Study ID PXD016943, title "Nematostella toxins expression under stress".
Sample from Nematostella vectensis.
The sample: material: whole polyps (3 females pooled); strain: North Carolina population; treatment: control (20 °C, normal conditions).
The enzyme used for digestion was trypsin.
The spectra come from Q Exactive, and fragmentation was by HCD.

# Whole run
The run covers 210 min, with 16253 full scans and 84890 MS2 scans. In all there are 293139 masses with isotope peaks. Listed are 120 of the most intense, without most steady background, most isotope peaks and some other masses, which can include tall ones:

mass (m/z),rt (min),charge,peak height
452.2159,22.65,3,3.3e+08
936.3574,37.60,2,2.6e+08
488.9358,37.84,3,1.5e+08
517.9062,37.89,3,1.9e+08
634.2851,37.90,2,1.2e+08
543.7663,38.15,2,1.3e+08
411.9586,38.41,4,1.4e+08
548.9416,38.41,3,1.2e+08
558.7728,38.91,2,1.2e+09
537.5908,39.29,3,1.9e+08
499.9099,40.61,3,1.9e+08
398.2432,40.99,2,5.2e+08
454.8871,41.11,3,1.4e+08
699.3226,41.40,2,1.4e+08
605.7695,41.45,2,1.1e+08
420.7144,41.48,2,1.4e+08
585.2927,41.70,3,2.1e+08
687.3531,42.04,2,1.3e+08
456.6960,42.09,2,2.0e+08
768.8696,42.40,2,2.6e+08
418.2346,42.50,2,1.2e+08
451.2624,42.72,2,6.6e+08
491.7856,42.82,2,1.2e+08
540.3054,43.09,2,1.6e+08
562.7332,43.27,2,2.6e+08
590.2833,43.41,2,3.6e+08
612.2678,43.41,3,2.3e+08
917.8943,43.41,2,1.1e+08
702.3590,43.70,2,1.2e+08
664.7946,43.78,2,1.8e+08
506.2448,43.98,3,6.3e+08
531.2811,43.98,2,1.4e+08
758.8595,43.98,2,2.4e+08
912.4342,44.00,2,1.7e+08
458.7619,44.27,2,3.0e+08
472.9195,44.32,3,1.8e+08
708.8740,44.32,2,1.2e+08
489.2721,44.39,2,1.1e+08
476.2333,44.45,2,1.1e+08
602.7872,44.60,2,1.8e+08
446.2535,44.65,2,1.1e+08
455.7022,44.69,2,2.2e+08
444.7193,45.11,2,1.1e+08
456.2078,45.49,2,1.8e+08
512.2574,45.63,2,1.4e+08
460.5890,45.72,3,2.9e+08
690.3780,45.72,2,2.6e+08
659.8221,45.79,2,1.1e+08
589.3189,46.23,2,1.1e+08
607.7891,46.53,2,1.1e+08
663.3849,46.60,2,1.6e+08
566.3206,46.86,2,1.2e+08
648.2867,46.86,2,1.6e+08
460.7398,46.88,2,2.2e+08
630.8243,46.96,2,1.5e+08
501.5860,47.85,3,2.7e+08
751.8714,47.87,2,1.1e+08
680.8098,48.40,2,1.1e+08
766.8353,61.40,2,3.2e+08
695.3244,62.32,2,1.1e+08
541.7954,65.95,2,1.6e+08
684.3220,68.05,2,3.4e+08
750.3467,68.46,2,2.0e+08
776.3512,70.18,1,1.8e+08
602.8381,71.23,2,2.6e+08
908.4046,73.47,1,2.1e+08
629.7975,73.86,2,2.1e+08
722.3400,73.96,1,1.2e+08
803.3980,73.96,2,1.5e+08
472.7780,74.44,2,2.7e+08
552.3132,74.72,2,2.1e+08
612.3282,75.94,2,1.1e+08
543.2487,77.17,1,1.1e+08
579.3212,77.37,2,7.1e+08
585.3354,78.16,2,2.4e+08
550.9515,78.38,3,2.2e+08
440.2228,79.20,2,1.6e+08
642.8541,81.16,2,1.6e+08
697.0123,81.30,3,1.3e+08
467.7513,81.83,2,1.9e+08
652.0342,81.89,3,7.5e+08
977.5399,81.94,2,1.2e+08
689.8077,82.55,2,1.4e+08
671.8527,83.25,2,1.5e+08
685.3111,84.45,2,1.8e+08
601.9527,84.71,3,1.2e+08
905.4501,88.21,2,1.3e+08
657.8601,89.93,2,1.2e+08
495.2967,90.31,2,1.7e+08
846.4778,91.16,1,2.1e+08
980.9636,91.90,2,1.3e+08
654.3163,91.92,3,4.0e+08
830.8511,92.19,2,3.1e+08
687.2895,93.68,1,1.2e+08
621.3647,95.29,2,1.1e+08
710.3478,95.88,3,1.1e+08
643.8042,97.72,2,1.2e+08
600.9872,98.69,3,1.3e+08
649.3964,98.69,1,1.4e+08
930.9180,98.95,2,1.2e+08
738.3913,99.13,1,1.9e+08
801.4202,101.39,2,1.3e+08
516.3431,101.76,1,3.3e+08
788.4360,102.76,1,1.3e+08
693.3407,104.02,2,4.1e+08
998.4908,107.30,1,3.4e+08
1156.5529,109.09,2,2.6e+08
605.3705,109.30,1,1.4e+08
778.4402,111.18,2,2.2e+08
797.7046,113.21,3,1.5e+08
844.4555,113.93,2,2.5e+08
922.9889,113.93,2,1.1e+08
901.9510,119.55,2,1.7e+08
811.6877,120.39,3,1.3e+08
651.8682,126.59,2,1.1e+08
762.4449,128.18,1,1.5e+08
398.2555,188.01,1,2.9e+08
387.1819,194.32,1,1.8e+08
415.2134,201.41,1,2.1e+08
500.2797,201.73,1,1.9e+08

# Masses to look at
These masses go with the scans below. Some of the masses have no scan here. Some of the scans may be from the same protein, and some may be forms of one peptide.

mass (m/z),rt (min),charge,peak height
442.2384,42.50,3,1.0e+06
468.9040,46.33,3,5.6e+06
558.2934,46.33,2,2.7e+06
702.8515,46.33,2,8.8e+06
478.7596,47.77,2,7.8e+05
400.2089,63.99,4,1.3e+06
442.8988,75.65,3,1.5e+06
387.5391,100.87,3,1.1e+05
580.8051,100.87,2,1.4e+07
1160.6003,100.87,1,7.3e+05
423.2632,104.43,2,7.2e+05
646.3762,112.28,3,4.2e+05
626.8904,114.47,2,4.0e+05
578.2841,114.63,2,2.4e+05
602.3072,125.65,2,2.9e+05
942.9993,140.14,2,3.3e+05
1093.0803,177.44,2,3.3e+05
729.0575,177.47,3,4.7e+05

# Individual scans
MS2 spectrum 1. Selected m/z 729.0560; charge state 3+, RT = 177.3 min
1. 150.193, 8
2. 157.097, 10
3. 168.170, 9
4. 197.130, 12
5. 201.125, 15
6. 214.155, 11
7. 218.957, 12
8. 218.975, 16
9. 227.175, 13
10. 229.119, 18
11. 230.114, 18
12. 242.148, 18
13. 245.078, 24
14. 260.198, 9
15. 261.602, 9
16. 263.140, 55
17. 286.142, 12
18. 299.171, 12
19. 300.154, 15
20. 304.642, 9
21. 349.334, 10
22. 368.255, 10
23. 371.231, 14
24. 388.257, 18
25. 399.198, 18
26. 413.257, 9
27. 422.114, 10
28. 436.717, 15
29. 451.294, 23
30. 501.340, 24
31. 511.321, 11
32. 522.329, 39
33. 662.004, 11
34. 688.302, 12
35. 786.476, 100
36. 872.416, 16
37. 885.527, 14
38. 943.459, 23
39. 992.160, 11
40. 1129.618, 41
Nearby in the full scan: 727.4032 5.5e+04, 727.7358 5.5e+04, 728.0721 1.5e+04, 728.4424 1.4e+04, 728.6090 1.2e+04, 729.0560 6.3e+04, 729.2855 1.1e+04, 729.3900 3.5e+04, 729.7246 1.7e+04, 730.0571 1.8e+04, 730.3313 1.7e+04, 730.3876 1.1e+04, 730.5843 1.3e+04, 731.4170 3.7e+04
Proposed peptides:
* EMLDQALAAIDEVGDILQLK: fairly high, 90%
Assigned peaks: y7 786.476 | y10 1129.618 | y4 501.340 | b9 943.459 | y3 388.257 | b8 872.416 | int AID 300.154 | y3-17 371.231 | b6 688.302 | int EVG 286.142 | y2 260.198

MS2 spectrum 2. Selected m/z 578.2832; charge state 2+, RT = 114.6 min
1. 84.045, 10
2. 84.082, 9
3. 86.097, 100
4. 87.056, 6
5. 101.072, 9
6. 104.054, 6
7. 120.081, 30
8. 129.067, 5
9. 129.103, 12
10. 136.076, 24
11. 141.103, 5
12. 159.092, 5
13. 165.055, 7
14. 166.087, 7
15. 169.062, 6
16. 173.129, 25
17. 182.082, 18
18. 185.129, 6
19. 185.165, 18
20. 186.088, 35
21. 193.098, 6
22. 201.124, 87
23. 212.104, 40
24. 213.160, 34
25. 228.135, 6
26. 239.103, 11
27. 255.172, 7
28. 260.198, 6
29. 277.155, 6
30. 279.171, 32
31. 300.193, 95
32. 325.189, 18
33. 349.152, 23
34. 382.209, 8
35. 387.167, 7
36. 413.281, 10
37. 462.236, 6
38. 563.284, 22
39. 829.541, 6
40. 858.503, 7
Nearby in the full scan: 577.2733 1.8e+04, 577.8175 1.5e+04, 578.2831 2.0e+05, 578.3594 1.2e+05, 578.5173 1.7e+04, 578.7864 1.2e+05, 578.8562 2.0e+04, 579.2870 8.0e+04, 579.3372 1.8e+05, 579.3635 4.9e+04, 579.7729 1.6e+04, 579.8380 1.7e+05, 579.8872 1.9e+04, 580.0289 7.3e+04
Proposed peptides:
* GQYLMPNIGY: high, 99%
Assigned peaks: immonium L/I 86.097 | b2 186.088 | immonium Y 136.076 | b3 349.152 | y5 563.284 | y1 182.082 | int PNI 325.189 | y2 239.103 | immonium Q-17 84.045 | immonium Q 101.072 | int PNIG 382.209 | b2-17 169.062 | immonium M 104.054 | immonium N 87.056 | b4 462.236

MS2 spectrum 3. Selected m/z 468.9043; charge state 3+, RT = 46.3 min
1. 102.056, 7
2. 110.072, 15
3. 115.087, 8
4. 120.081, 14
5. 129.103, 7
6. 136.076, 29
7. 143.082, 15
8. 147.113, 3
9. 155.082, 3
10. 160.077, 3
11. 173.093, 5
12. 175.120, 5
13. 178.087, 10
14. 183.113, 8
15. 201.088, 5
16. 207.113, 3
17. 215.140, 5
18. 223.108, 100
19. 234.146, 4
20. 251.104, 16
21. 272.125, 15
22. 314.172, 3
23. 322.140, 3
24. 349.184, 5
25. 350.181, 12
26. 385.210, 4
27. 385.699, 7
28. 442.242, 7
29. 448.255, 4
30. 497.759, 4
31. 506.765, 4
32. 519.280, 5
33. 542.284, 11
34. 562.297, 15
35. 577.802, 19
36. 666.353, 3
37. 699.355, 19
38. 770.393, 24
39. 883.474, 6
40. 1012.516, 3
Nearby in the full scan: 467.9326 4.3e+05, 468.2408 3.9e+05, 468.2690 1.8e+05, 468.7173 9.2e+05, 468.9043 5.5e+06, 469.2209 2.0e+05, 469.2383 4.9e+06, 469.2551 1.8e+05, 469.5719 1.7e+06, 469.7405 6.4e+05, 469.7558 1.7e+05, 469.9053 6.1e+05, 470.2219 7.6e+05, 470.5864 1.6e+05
Proposed peptides:
* SYAAEIAHNVSSR: high, 99%
Assigned peaks: a2 223.108 | immonium Y 136.076 | y7 770.393 | y6 699.355 | y11^2+ 577.802 | b2 251.104 | y5 562.297 | int AAE 272.125 | int AA 143.082 | immonium H 110.072 | y6^2+ 350.181 | y10^2+ 542.284 | int AA-28 115.087 | immonium E 102.056 | y7^2+ 385.699 | y8^2+ 442.242 | y8 883.474 | int AE 201.088 | y1 175.120 | int AE-28 173.093 | y3 349.184 | y9^2+ 506.765 | int AAEI 385.210 | y9-18^2+ 497.759 | y4 448.255 | int AEI 314.172 | b3 322.140 | y9 1012.516

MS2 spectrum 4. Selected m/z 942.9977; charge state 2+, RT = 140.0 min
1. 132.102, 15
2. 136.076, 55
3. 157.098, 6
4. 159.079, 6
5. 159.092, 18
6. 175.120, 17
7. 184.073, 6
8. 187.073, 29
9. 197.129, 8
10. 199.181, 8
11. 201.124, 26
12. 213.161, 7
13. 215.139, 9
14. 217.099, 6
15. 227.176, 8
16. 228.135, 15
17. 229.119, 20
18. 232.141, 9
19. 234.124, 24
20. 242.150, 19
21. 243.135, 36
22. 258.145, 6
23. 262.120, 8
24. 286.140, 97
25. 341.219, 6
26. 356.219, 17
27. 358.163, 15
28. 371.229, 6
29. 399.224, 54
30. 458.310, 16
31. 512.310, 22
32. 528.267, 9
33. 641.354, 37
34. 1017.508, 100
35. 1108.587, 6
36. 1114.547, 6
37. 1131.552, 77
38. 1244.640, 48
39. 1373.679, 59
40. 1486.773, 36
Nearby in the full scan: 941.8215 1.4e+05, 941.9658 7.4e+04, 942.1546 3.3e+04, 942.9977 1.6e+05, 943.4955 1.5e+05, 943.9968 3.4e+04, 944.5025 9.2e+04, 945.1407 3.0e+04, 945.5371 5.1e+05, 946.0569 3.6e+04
Proposed peptides:
* DAVLLEINPMSEDLLGR: high, 99%
Assigned peaks: y9 1017.508 | b3 286.140 | y10 1131.552 | y12 1373.679 | b4 399.224 | y11 1244.640 | b6 641.354 | y13 1486.773 | int LE 243.135 | b2 187.073 | int DL-28 201.124 | b5 512.310 | int DL 229.119 | y1 175.120 | int LLE 356.219 | y4 458.310 | int EDL 358.163 | int IN 228.135 | int LE-28 215.139 | y2 232.141 | int LL-28 199.181 | int LL 227.176 | int VL 213.161 | a3 258.145 | a2 159.079 | a4 371.229

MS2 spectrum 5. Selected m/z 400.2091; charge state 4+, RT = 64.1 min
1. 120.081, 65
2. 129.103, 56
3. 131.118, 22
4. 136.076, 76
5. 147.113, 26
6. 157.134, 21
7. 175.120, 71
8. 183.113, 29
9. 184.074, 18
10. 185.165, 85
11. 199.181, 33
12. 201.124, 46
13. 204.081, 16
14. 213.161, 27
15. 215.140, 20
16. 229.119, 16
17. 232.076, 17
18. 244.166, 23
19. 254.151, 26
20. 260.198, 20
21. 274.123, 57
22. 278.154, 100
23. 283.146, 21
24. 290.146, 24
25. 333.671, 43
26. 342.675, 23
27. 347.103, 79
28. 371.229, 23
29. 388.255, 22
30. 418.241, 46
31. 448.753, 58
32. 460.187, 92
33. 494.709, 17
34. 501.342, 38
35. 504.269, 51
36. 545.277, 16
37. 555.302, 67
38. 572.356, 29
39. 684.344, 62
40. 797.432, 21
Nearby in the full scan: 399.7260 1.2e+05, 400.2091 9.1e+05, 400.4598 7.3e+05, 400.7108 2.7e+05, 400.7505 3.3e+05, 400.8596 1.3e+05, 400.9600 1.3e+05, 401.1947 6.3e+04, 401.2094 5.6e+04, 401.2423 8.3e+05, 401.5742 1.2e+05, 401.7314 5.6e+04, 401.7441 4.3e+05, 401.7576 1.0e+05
Proposed peptides:
* IC(+57.02)ADLEVLEHKDR: high, 99%
Assigned peaks: y4^2+ 278.154 | b4 460.187 | int VL-28 185.165 | int C(+57.02)AD 347.103 | y1 175.120 | y4 555.302 | y5 684.344 | y7^2+ 448.753 | b2 274.123 | y8-18^2+ 504.269 | int DL-28 201.124 | y3 418.241 | y5-18^2+ 333.671 | int VL 213.161 | y2 290.146 | y5^2+ 342.675 | y6 797.432 | int C(+57.02)A 232.076 | int DL 229.119 | int C(+57.02)A-28 204.081

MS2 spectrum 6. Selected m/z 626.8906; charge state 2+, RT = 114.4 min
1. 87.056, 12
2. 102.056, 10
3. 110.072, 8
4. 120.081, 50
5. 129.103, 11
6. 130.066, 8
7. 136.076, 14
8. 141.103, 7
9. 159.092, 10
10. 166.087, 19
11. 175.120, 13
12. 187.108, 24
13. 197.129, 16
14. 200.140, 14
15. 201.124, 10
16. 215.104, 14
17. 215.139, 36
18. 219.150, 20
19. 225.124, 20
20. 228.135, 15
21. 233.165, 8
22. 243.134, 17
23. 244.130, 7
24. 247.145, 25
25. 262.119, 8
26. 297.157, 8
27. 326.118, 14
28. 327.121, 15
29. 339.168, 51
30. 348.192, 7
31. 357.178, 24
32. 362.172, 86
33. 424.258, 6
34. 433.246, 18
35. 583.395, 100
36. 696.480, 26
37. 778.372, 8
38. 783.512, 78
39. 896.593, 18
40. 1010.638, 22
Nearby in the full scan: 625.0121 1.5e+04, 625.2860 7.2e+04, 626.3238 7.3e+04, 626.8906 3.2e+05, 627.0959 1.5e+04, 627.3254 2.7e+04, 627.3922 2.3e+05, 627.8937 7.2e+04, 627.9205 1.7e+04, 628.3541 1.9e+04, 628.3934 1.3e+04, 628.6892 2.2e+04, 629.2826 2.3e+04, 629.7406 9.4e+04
Proposed peptides:
* ELNLSIPIVVR: high, 99%
Assigned peaks: y5 583.395 | y7 783.512 | b3-18 339.168 | a2 215.139 | y6 696.480 | b3 357.178 | y9 1010.638 | b2-18 225.124 | y8 896.593 | b2 243.134 | int LN 228.135 | int LN-28 200.140 | y1 175.120 | immonium N 87.056 | a1 102.056 | int LS 201.124

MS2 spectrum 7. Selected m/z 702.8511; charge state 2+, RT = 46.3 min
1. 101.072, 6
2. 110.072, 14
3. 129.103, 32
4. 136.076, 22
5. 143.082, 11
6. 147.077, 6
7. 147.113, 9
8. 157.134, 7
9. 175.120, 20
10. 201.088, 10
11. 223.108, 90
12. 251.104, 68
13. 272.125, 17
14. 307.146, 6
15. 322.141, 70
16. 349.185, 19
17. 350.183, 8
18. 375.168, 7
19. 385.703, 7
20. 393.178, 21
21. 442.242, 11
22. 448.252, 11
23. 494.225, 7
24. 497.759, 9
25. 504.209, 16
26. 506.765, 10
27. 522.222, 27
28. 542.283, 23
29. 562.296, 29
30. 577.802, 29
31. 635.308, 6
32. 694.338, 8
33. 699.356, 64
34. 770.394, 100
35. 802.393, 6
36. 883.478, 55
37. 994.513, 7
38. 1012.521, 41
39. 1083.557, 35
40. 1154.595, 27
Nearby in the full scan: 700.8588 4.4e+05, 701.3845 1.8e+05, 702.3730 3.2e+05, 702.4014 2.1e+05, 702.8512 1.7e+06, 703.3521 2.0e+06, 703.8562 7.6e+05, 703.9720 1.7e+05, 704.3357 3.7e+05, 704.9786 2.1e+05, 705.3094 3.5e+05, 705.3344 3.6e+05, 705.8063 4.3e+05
The same neutral mass as scan 3, in a different charge state and at about the same time. The peaks in common include that scan's y7, y7^2+, y8, y8^2+, y9, y9^2+, y10^2+ and y11^2+.
Proposed peptides:
* SYAAEIAHNVSSR: high, 99%
Assigned peaks: y7 770.394 | a2 223.108 | b3 322.141 | b2 251.104 | y6 699.356 | y8 883.478 | y9 1012.521 | y10 1083.557 | y5 562.296 | y11^2+ 577.802 | b5 522.222 | y11 1154.595 | y10^2+ 542.283 | immonium Y 136.076 | b4 393.178 | y1 175.120 | y3 349.185 | int AAE 272.125 | b5-18 504.209 | immonium H 110.072 | int AA 143.082 | y4 448.252 | y8^2+ 442.242 | int AE 201.088 | y9^2+ 506.765 | y9-18^2+ 497.759 | prec-17^2+ 694.338 | y6^2+ 350.183 | a5 494.225 | b4-18 375.168 | y7^2+ 385.703 | y9-18 994.513 | b6 635.308

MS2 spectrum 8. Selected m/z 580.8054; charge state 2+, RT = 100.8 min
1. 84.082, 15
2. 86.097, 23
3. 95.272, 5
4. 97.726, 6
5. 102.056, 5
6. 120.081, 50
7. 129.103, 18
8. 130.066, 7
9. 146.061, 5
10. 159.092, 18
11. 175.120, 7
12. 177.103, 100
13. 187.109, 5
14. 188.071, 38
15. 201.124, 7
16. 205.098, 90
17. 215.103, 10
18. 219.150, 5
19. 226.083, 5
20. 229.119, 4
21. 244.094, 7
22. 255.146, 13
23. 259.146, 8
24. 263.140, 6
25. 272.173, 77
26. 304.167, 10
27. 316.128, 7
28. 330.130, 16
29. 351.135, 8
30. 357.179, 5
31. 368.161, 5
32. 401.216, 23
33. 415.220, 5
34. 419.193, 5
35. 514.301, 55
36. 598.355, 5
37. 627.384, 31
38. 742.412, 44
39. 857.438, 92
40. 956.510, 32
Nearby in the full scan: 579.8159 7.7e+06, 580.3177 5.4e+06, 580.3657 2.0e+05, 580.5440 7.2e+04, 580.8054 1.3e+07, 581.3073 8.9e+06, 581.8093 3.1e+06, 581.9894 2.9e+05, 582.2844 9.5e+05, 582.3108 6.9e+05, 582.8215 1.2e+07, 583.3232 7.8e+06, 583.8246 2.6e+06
Proposed peptides:
* GFVDDIIEPR: high, 99%
Assigned peaks: a2 177.103 | y7 857.438 | b2 205.098 | y2 272.173 | y4 514.301 | immonium F 120.081 | y6 742.412 | y8 956.510 | y5 627.384 | y3 401.216 | immonium L/I 86.097 | int VDD 330.130 | y2-17 255.146 | b3 304.167 | int VD 215.103 | int DI-28 201.124 | y1 175.120 | int VD-28 187.109 | immonium E 102.056 | b4 419.193 | int DI 229.119

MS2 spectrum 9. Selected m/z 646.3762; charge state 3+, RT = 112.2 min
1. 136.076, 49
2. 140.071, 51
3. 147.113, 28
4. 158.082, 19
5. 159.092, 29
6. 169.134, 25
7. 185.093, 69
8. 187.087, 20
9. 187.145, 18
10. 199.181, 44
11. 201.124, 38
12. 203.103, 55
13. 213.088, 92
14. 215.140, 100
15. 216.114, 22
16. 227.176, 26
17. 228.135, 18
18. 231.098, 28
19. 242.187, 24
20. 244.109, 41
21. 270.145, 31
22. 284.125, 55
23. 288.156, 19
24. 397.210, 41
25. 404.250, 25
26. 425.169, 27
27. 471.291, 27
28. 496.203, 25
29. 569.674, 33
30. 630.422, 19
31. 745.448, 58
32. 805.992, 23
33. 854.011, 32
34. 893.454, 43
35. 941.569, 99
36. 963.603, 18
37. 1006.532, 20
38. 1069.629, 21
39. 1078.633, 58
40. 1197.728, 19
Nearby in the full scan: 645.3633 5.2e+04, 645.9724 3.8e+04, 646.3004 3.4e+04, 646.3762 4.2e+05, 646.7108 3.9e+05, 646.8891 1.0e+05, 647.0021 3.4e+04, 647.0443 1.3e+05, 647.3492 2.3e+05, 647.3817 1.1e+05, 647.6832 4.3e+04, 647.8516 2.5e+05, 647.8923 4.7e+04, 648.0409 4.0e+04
Proposed peptides:
* ETPDAIIKQPVDIISGLK: fairly high, 90%
Assigned peaks: y9 941.569 | b2-18 213.088 | y7 745.448 | a2 203.103 | int PDA 284.125 | int PDAI 397.210 | y16^3+ 569.674 | y16^2+ 854.011 | y1 147.113 | b2 231.098 | y9^2+ 471.291 | b4-18 425.169 | b5-18 496.203 | y4 404.250 | y2-18 242.187 | y10 1069.629 | y11 1197.728 | y6 630.422

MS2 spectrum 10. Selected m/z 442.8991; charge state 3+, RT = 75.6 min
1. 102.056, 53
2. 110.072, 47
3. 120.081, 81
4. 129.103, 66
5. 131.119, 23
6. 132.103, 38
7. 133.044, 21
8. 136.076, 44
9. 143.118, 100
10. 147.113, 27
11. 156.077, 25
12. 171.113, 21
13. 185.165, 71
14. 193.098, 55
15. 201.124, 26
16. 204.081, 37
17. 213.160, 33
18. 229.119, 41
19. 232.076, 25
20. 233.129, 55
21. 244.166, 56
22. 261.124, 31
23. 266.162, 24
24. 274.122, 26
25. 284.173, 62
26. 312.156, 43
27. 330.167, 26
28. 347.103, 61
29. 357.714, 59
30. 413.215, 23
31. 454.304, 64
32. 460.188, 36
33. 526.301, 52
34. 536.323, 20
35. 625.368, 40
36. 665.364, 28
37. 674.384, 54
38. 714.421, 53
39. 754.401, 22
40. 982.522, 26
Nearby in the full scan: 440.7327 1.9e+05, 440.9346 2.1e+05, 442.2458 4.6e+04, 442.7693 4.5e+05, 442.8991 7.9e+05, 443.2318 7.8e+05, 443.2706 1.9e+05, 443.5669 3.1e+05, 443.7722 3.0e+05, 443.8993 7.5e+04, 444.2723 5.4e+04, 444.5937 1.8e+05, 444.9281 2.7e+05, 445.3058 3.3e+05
Relative to scan 5, the neutral mass is about 271.13 Da lighter. Recurring here: scan 5's b2 and b4. Shifted by that mass: scan 5's y3 to 147.113 (y1 here), y4 to 284.173 (y2 here), y5 to 413.215 (y3 here), y6 to 526.301 (y4 here).
Proposed peptides:
* IC(+57.02)ADLEVLEHK: high, 99%
Assigned peaks: y1-18 129.103 | y2 284.173 | int C(+57.02)AD 347.103 | immonium E 102.056 | y4 526.301 | immonium H 110.072 | y5 625.368 | b4 460.188 | y1 147.113 | b2 274.122 | y8 982.522 | y2-18 266.162 | y3 413.215 | immonium C(cam) 133.044

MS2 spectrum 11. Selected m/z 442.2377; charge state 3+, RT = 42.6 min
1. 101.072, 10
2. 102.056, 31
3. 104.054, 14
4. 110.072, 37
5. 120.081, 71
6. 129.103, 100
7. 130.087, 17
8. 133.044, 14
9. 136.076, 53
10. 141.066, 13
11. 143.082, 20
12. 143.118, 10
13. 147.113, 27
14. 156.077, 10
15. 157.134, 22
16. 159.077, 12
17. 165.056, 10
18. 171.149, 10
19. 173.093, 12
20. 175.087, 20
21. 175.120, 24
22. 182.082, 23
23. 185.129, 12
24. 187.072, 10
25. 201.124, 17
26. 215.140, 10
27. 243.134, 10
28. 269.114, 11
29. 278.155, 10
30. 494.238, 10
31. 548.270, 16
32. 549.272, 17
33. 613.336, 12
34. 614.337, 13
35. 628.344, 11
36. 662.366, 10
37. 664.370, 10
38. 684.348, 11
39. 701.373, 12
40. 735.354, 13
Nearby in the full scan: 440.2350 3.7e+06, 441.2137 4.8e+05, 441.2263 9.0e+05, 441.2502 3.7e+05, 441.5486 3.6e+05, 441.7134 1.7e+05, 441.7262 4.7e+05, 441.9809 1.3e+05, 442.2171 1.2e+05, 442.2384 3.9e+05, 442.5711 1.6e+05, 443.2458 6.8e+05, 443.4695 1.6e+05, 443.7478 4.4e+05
Proposed peptides:
* ADLEVLEHKDR: low, 45%
* something else: low, 55%
Assigned peaks: immonium H 110.072 | immonium E 102.056 | y1 175.120 | a2 159.077 | y5 684.348 | b2 187.072 | y4^2+ 278.155

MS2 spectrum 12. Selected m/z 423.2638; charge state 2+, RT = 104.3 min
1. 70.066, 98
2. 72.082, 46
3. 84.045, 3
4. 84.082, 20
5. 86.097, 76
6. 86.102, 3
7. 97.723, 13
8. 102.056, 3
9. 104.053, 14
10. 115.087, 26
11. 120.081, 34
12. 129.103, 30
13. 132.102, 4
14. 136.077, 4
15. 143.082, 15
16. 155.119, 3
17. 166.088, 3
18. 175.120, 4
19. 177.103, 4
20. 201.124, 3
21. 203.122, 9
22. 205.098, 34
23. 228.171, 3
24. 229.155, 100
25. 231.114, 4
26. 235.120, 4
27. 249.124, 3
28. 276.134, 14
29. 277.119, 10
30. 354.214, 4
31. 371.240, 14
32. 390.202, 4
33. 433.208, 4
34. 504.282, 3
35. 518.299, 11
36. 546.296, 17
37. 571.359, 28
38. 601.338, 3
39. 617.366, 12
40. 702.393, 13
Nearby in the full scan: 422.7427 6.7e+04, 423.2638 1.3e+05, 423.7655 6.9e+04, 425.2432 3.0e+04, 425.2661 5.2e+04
Proposed peptides:
* VKFELPI: fairly high, 85%
* something else: very low, 15%
Assigned peaks: y2 229.155 | immonium P 70.066 | immonium L/I 86.097 | immonium V 72.082 | immonium F 120.081 | immonium K-17 84.082 | b5 617.366 | int KFEL 518.299 | int FE 277.119 | int FEL 390.202 | y1 132.102 | immonium E-18 84.045 | b2 228.171 | immonium E 102.056 | int FE-28 249.124 | b4 504.282

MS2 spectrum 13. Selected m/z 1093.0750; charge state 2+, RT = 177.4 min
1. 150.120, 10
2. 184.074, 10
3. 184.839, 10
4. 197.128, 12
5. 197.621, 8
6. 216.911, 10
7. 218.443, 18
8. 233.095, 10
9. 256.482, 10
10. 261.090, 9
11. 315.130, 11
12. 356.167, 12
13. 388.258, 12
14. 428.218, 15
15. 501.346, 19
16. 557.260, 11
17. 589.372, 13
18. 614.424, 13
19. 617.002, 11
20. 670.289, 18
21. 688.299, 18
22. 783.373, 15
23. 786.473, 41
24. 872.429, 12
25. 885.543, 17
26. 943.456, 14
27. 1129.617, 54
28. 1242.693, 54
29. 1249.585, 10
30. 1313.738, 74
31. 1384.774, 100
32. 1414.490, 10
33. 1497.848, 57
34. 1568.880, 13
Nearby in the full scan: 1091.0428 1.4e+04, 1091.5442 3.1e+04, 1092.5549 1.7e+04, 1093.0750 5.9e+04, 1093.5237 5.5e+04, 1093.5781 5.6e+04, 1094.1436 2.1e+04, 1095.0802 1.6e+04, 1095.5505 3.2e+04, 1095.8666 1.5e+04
The same neutral mass as scan 1, at another charge and at about the same time. Shared peaks include scan 1's b6, b8, b9, y3, y4, y7 and y10.
Proposed peptides:
* EMLDQALAAIDEVGDILQLK: fairly high, 90%
Assigned peaks: y13 1384.774 | y12 1313.738 | y14 1497.848 | y11 1242.693 | y10 1129.617 | y7 786.473 | y4 501.346 | b6-18 670.289 | b6 688.299 | y8 885.543 | int LDQA 428.218 | b7-18 783.373 | b9 943.456 | y15 1568.880 | y5 614.424 | b3-18 356.167 | y3 388.258 | b8 872.429 | int DQA 315.130 | a2 233.095 | b2 261.090

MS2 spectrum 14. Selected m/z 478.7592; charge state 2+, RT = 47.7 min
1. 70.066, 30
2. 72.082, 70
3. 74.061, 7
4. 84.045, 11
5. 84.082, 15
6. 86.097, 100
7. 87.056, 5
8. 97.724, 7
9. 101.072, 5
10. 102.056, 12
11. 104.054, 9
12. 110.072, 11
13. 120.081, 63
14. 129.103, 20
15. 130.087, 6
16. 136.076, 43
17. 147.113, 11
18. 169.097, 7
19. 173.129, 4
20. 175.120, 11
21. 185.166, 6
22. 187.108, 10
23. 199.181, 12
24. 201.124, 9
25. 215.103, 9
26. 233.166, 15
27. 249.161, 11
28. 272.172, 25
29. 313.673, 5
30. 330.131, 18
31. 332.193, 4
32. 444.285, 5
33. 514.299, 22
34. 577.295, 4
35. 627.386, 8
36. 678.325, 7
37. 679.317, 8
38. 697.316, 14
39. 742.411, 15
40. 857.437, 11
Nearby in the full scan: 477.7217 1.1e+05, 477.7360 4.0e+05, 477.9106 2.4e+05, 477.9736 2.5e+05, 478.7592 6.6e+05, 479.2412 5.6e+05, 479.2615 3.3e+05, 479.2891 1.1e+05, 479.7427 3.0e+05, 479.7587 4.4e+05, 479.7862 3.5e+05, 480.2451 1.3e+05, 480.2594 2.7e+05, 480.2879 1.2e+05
Against scan 8, the neutral mass is about 204.09 Da lighter. Recurring here: that scan's y1, y2, y4, y5, y6 and y7. Moved by the same mass: scan 8's b4 to 215.103 (b2 here).
Proposed peptides:
* VDDIIEPR: high, 99%
Assigned peaks: immonium L/I 86.097 | immonium V 72.082 | immonium P 70.066 | y2 272.172 | y4 514.299 | b3 330.131 | y6 742.411 | immonium E 102.056 | immonium E-18 84.045 | y7 857.437 | y1 175.120 | a2 187.108 | b2 215.103 | y5 627.386

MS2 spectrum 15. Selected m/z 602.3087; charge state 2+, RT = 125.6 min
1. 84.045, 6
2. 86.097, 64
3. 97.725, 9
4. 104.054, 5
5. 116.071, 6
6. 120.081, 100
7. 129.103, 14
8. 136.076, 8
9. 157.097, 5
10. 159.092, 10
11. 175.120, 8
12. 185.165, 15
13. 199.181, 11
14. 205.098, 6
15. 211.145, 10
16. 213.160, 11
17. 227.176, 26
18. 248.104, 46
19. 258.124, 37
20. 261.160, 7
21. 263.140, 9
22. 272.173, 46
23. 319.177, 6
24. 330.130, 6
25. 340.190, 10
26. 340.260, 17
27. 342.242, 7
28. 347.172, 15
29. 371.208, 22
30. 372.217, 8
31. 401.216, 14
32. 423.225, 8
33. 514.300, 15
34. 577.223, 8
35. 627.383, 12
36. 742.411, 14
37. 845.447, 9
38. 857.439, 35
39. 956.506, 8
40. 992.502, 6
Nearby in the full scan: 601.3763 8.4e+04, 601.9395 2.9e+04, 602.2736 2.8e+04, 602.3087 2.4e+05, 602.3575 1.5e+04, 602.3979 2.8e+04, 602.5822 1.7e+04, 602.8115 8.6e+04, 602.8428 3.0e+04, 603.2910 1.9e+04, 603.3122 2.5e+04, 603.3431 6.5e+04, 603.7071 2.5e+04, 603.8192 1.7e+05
Compared with scan 8, the neutral mass is about 43.01 Da heavier. The peaks in common include that scan's y1, y2, y3, y4, y5, y6, y7 and y8. Shifted by that mass: scan 8's b2 to 248.104, b3 to 347.172.
Proposed peptides:
* (+43.01)-GFVDDIIEPR: fairly high, 85%
* something else: very low, 15%
Assigned peaks: immonium F 120.081 | immonium L/I 86.097 | y2 272.173 | b2 248.104 | y7 857.439 | int II 227.176 | b3 347.172 | y4 514.300 | y3 401.216 | y6 742.411 | y5 627.383 | int II-28 199.181 | int IEP 340.190 | y8 956.506 | y1 175.120 | b5 577.223 | int VDD 330.130 | immonium E-18 84.045 | a3 319.177

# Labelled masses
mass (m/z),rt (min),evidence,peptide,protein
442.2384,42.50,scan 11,ADLEVLEHKDR (only a guess),"Propionyl-CoA carboxylase beta chain, mitochondrial (A7SED5), if the peptide is right"
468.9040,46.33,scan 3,SYAAEIAHNVSSR,60S ribosomal protein L32 (A7RU93)
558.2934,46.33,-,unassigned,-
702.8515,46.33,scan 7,SYAAEIAHNVSSR,60S ribosomal protein L32 (A7RU93)
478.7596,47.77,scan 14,VDDIIEPR,"Propionyl-CoA carboxylase beta chain, mitochondrial (A7SED5)"
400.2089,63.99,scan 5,IC(+57.02)ADLEVLEHKDR,"Propionyl-CoA carboxylase beta chain, mitochondrial (A7SED5)"
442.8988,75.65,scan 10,IC(+57.02)ADLEVLEHK,"Propionyl-CoA carboxylase beta chain, mitochondrial (A7SED5)"
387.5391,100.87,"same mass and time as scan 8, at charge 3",GFVDDIIEPR,"Propionyl-CoA carboxylase beta chain, mitochondrial (A7SED5)"
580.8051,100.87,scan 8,GFVDDIIEPR,"Propionyl-CoA carboxylase beta chain, mitochondrial (A7SED5)"
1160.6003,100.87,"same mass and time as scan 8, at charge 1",GFVDDIIEPR,"Propionyl-CoA carboxylase beta chain, mitochondrial (A7SED5)"
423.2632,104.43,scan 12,VKFELPI,"Succinate--CoA ligase [ADP-forming] subunit beta, mitochondrial (A7S8F2)"
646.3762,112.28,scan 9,ETPDAIIKQPVDIISGLK,"Succinate--CoA ligase [ADP-forming] subunit beta, mitochondrial (A7S8F2)"
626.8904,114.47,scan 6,ELNLSIPIVVR,"Succinate--CoA ligase [ADP-forming] subunit beta, mitochondrial (A7S8F2)"
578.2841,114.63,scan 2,GQYLMPNIGY,60S ribosomal protein L32 (A7RU93)
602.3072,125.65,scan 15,(+43.01)-GFVDDIIEPR,"Propionyl-CoA carboxylase beta chain, mitochondrial (A7SED5)"
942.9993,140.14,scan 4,DAVLLEINPMSEDLLGR,"Succinate--CoA ligase [ADP-forming] subunit beta, mitochondrial (A7S8F2)"
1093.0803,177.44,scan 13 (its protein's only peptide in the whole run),EMLDQALAAIDEVGDILQLK,serine C-palmitoyltransferase (A7RZR1) (rests on one peptide)
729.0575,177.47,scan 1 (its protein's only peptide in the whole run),EMLDQALAAIDEVGDILQLK,serine C-palmitoyltransferase (A7RZR1) (rests on one peptide)

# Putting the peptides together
- Scans 2, 3 and 7: 2 peptides of 60S ribosomal protein L32 (NEMVEDRAFT_v1g240738, A7RU93). These scans cover residues 49-58 and 92-104 of its 133 residues.
- Scans 4, 6, 9 and 12: 4 peptides of Succinate--CoA ligase [ADP-forming] subunit beta, mitochondrial (NEMVEDRAFT_v1g208385, A7S8F2). These scans cover residues 171-188, 224-240, 370-380 and 430-436 of its 436 residues.
- Scans 5, 8, 10, 14 and 15: 4 peptides of Propionyl-CoA carboxylase beta chain, mitochondrial (NEMVEDRAFT_v1g188859, A7SED5). These scans cover residues 508-517 and 523-535 of its 547 residues. Scan 11 may belong here too.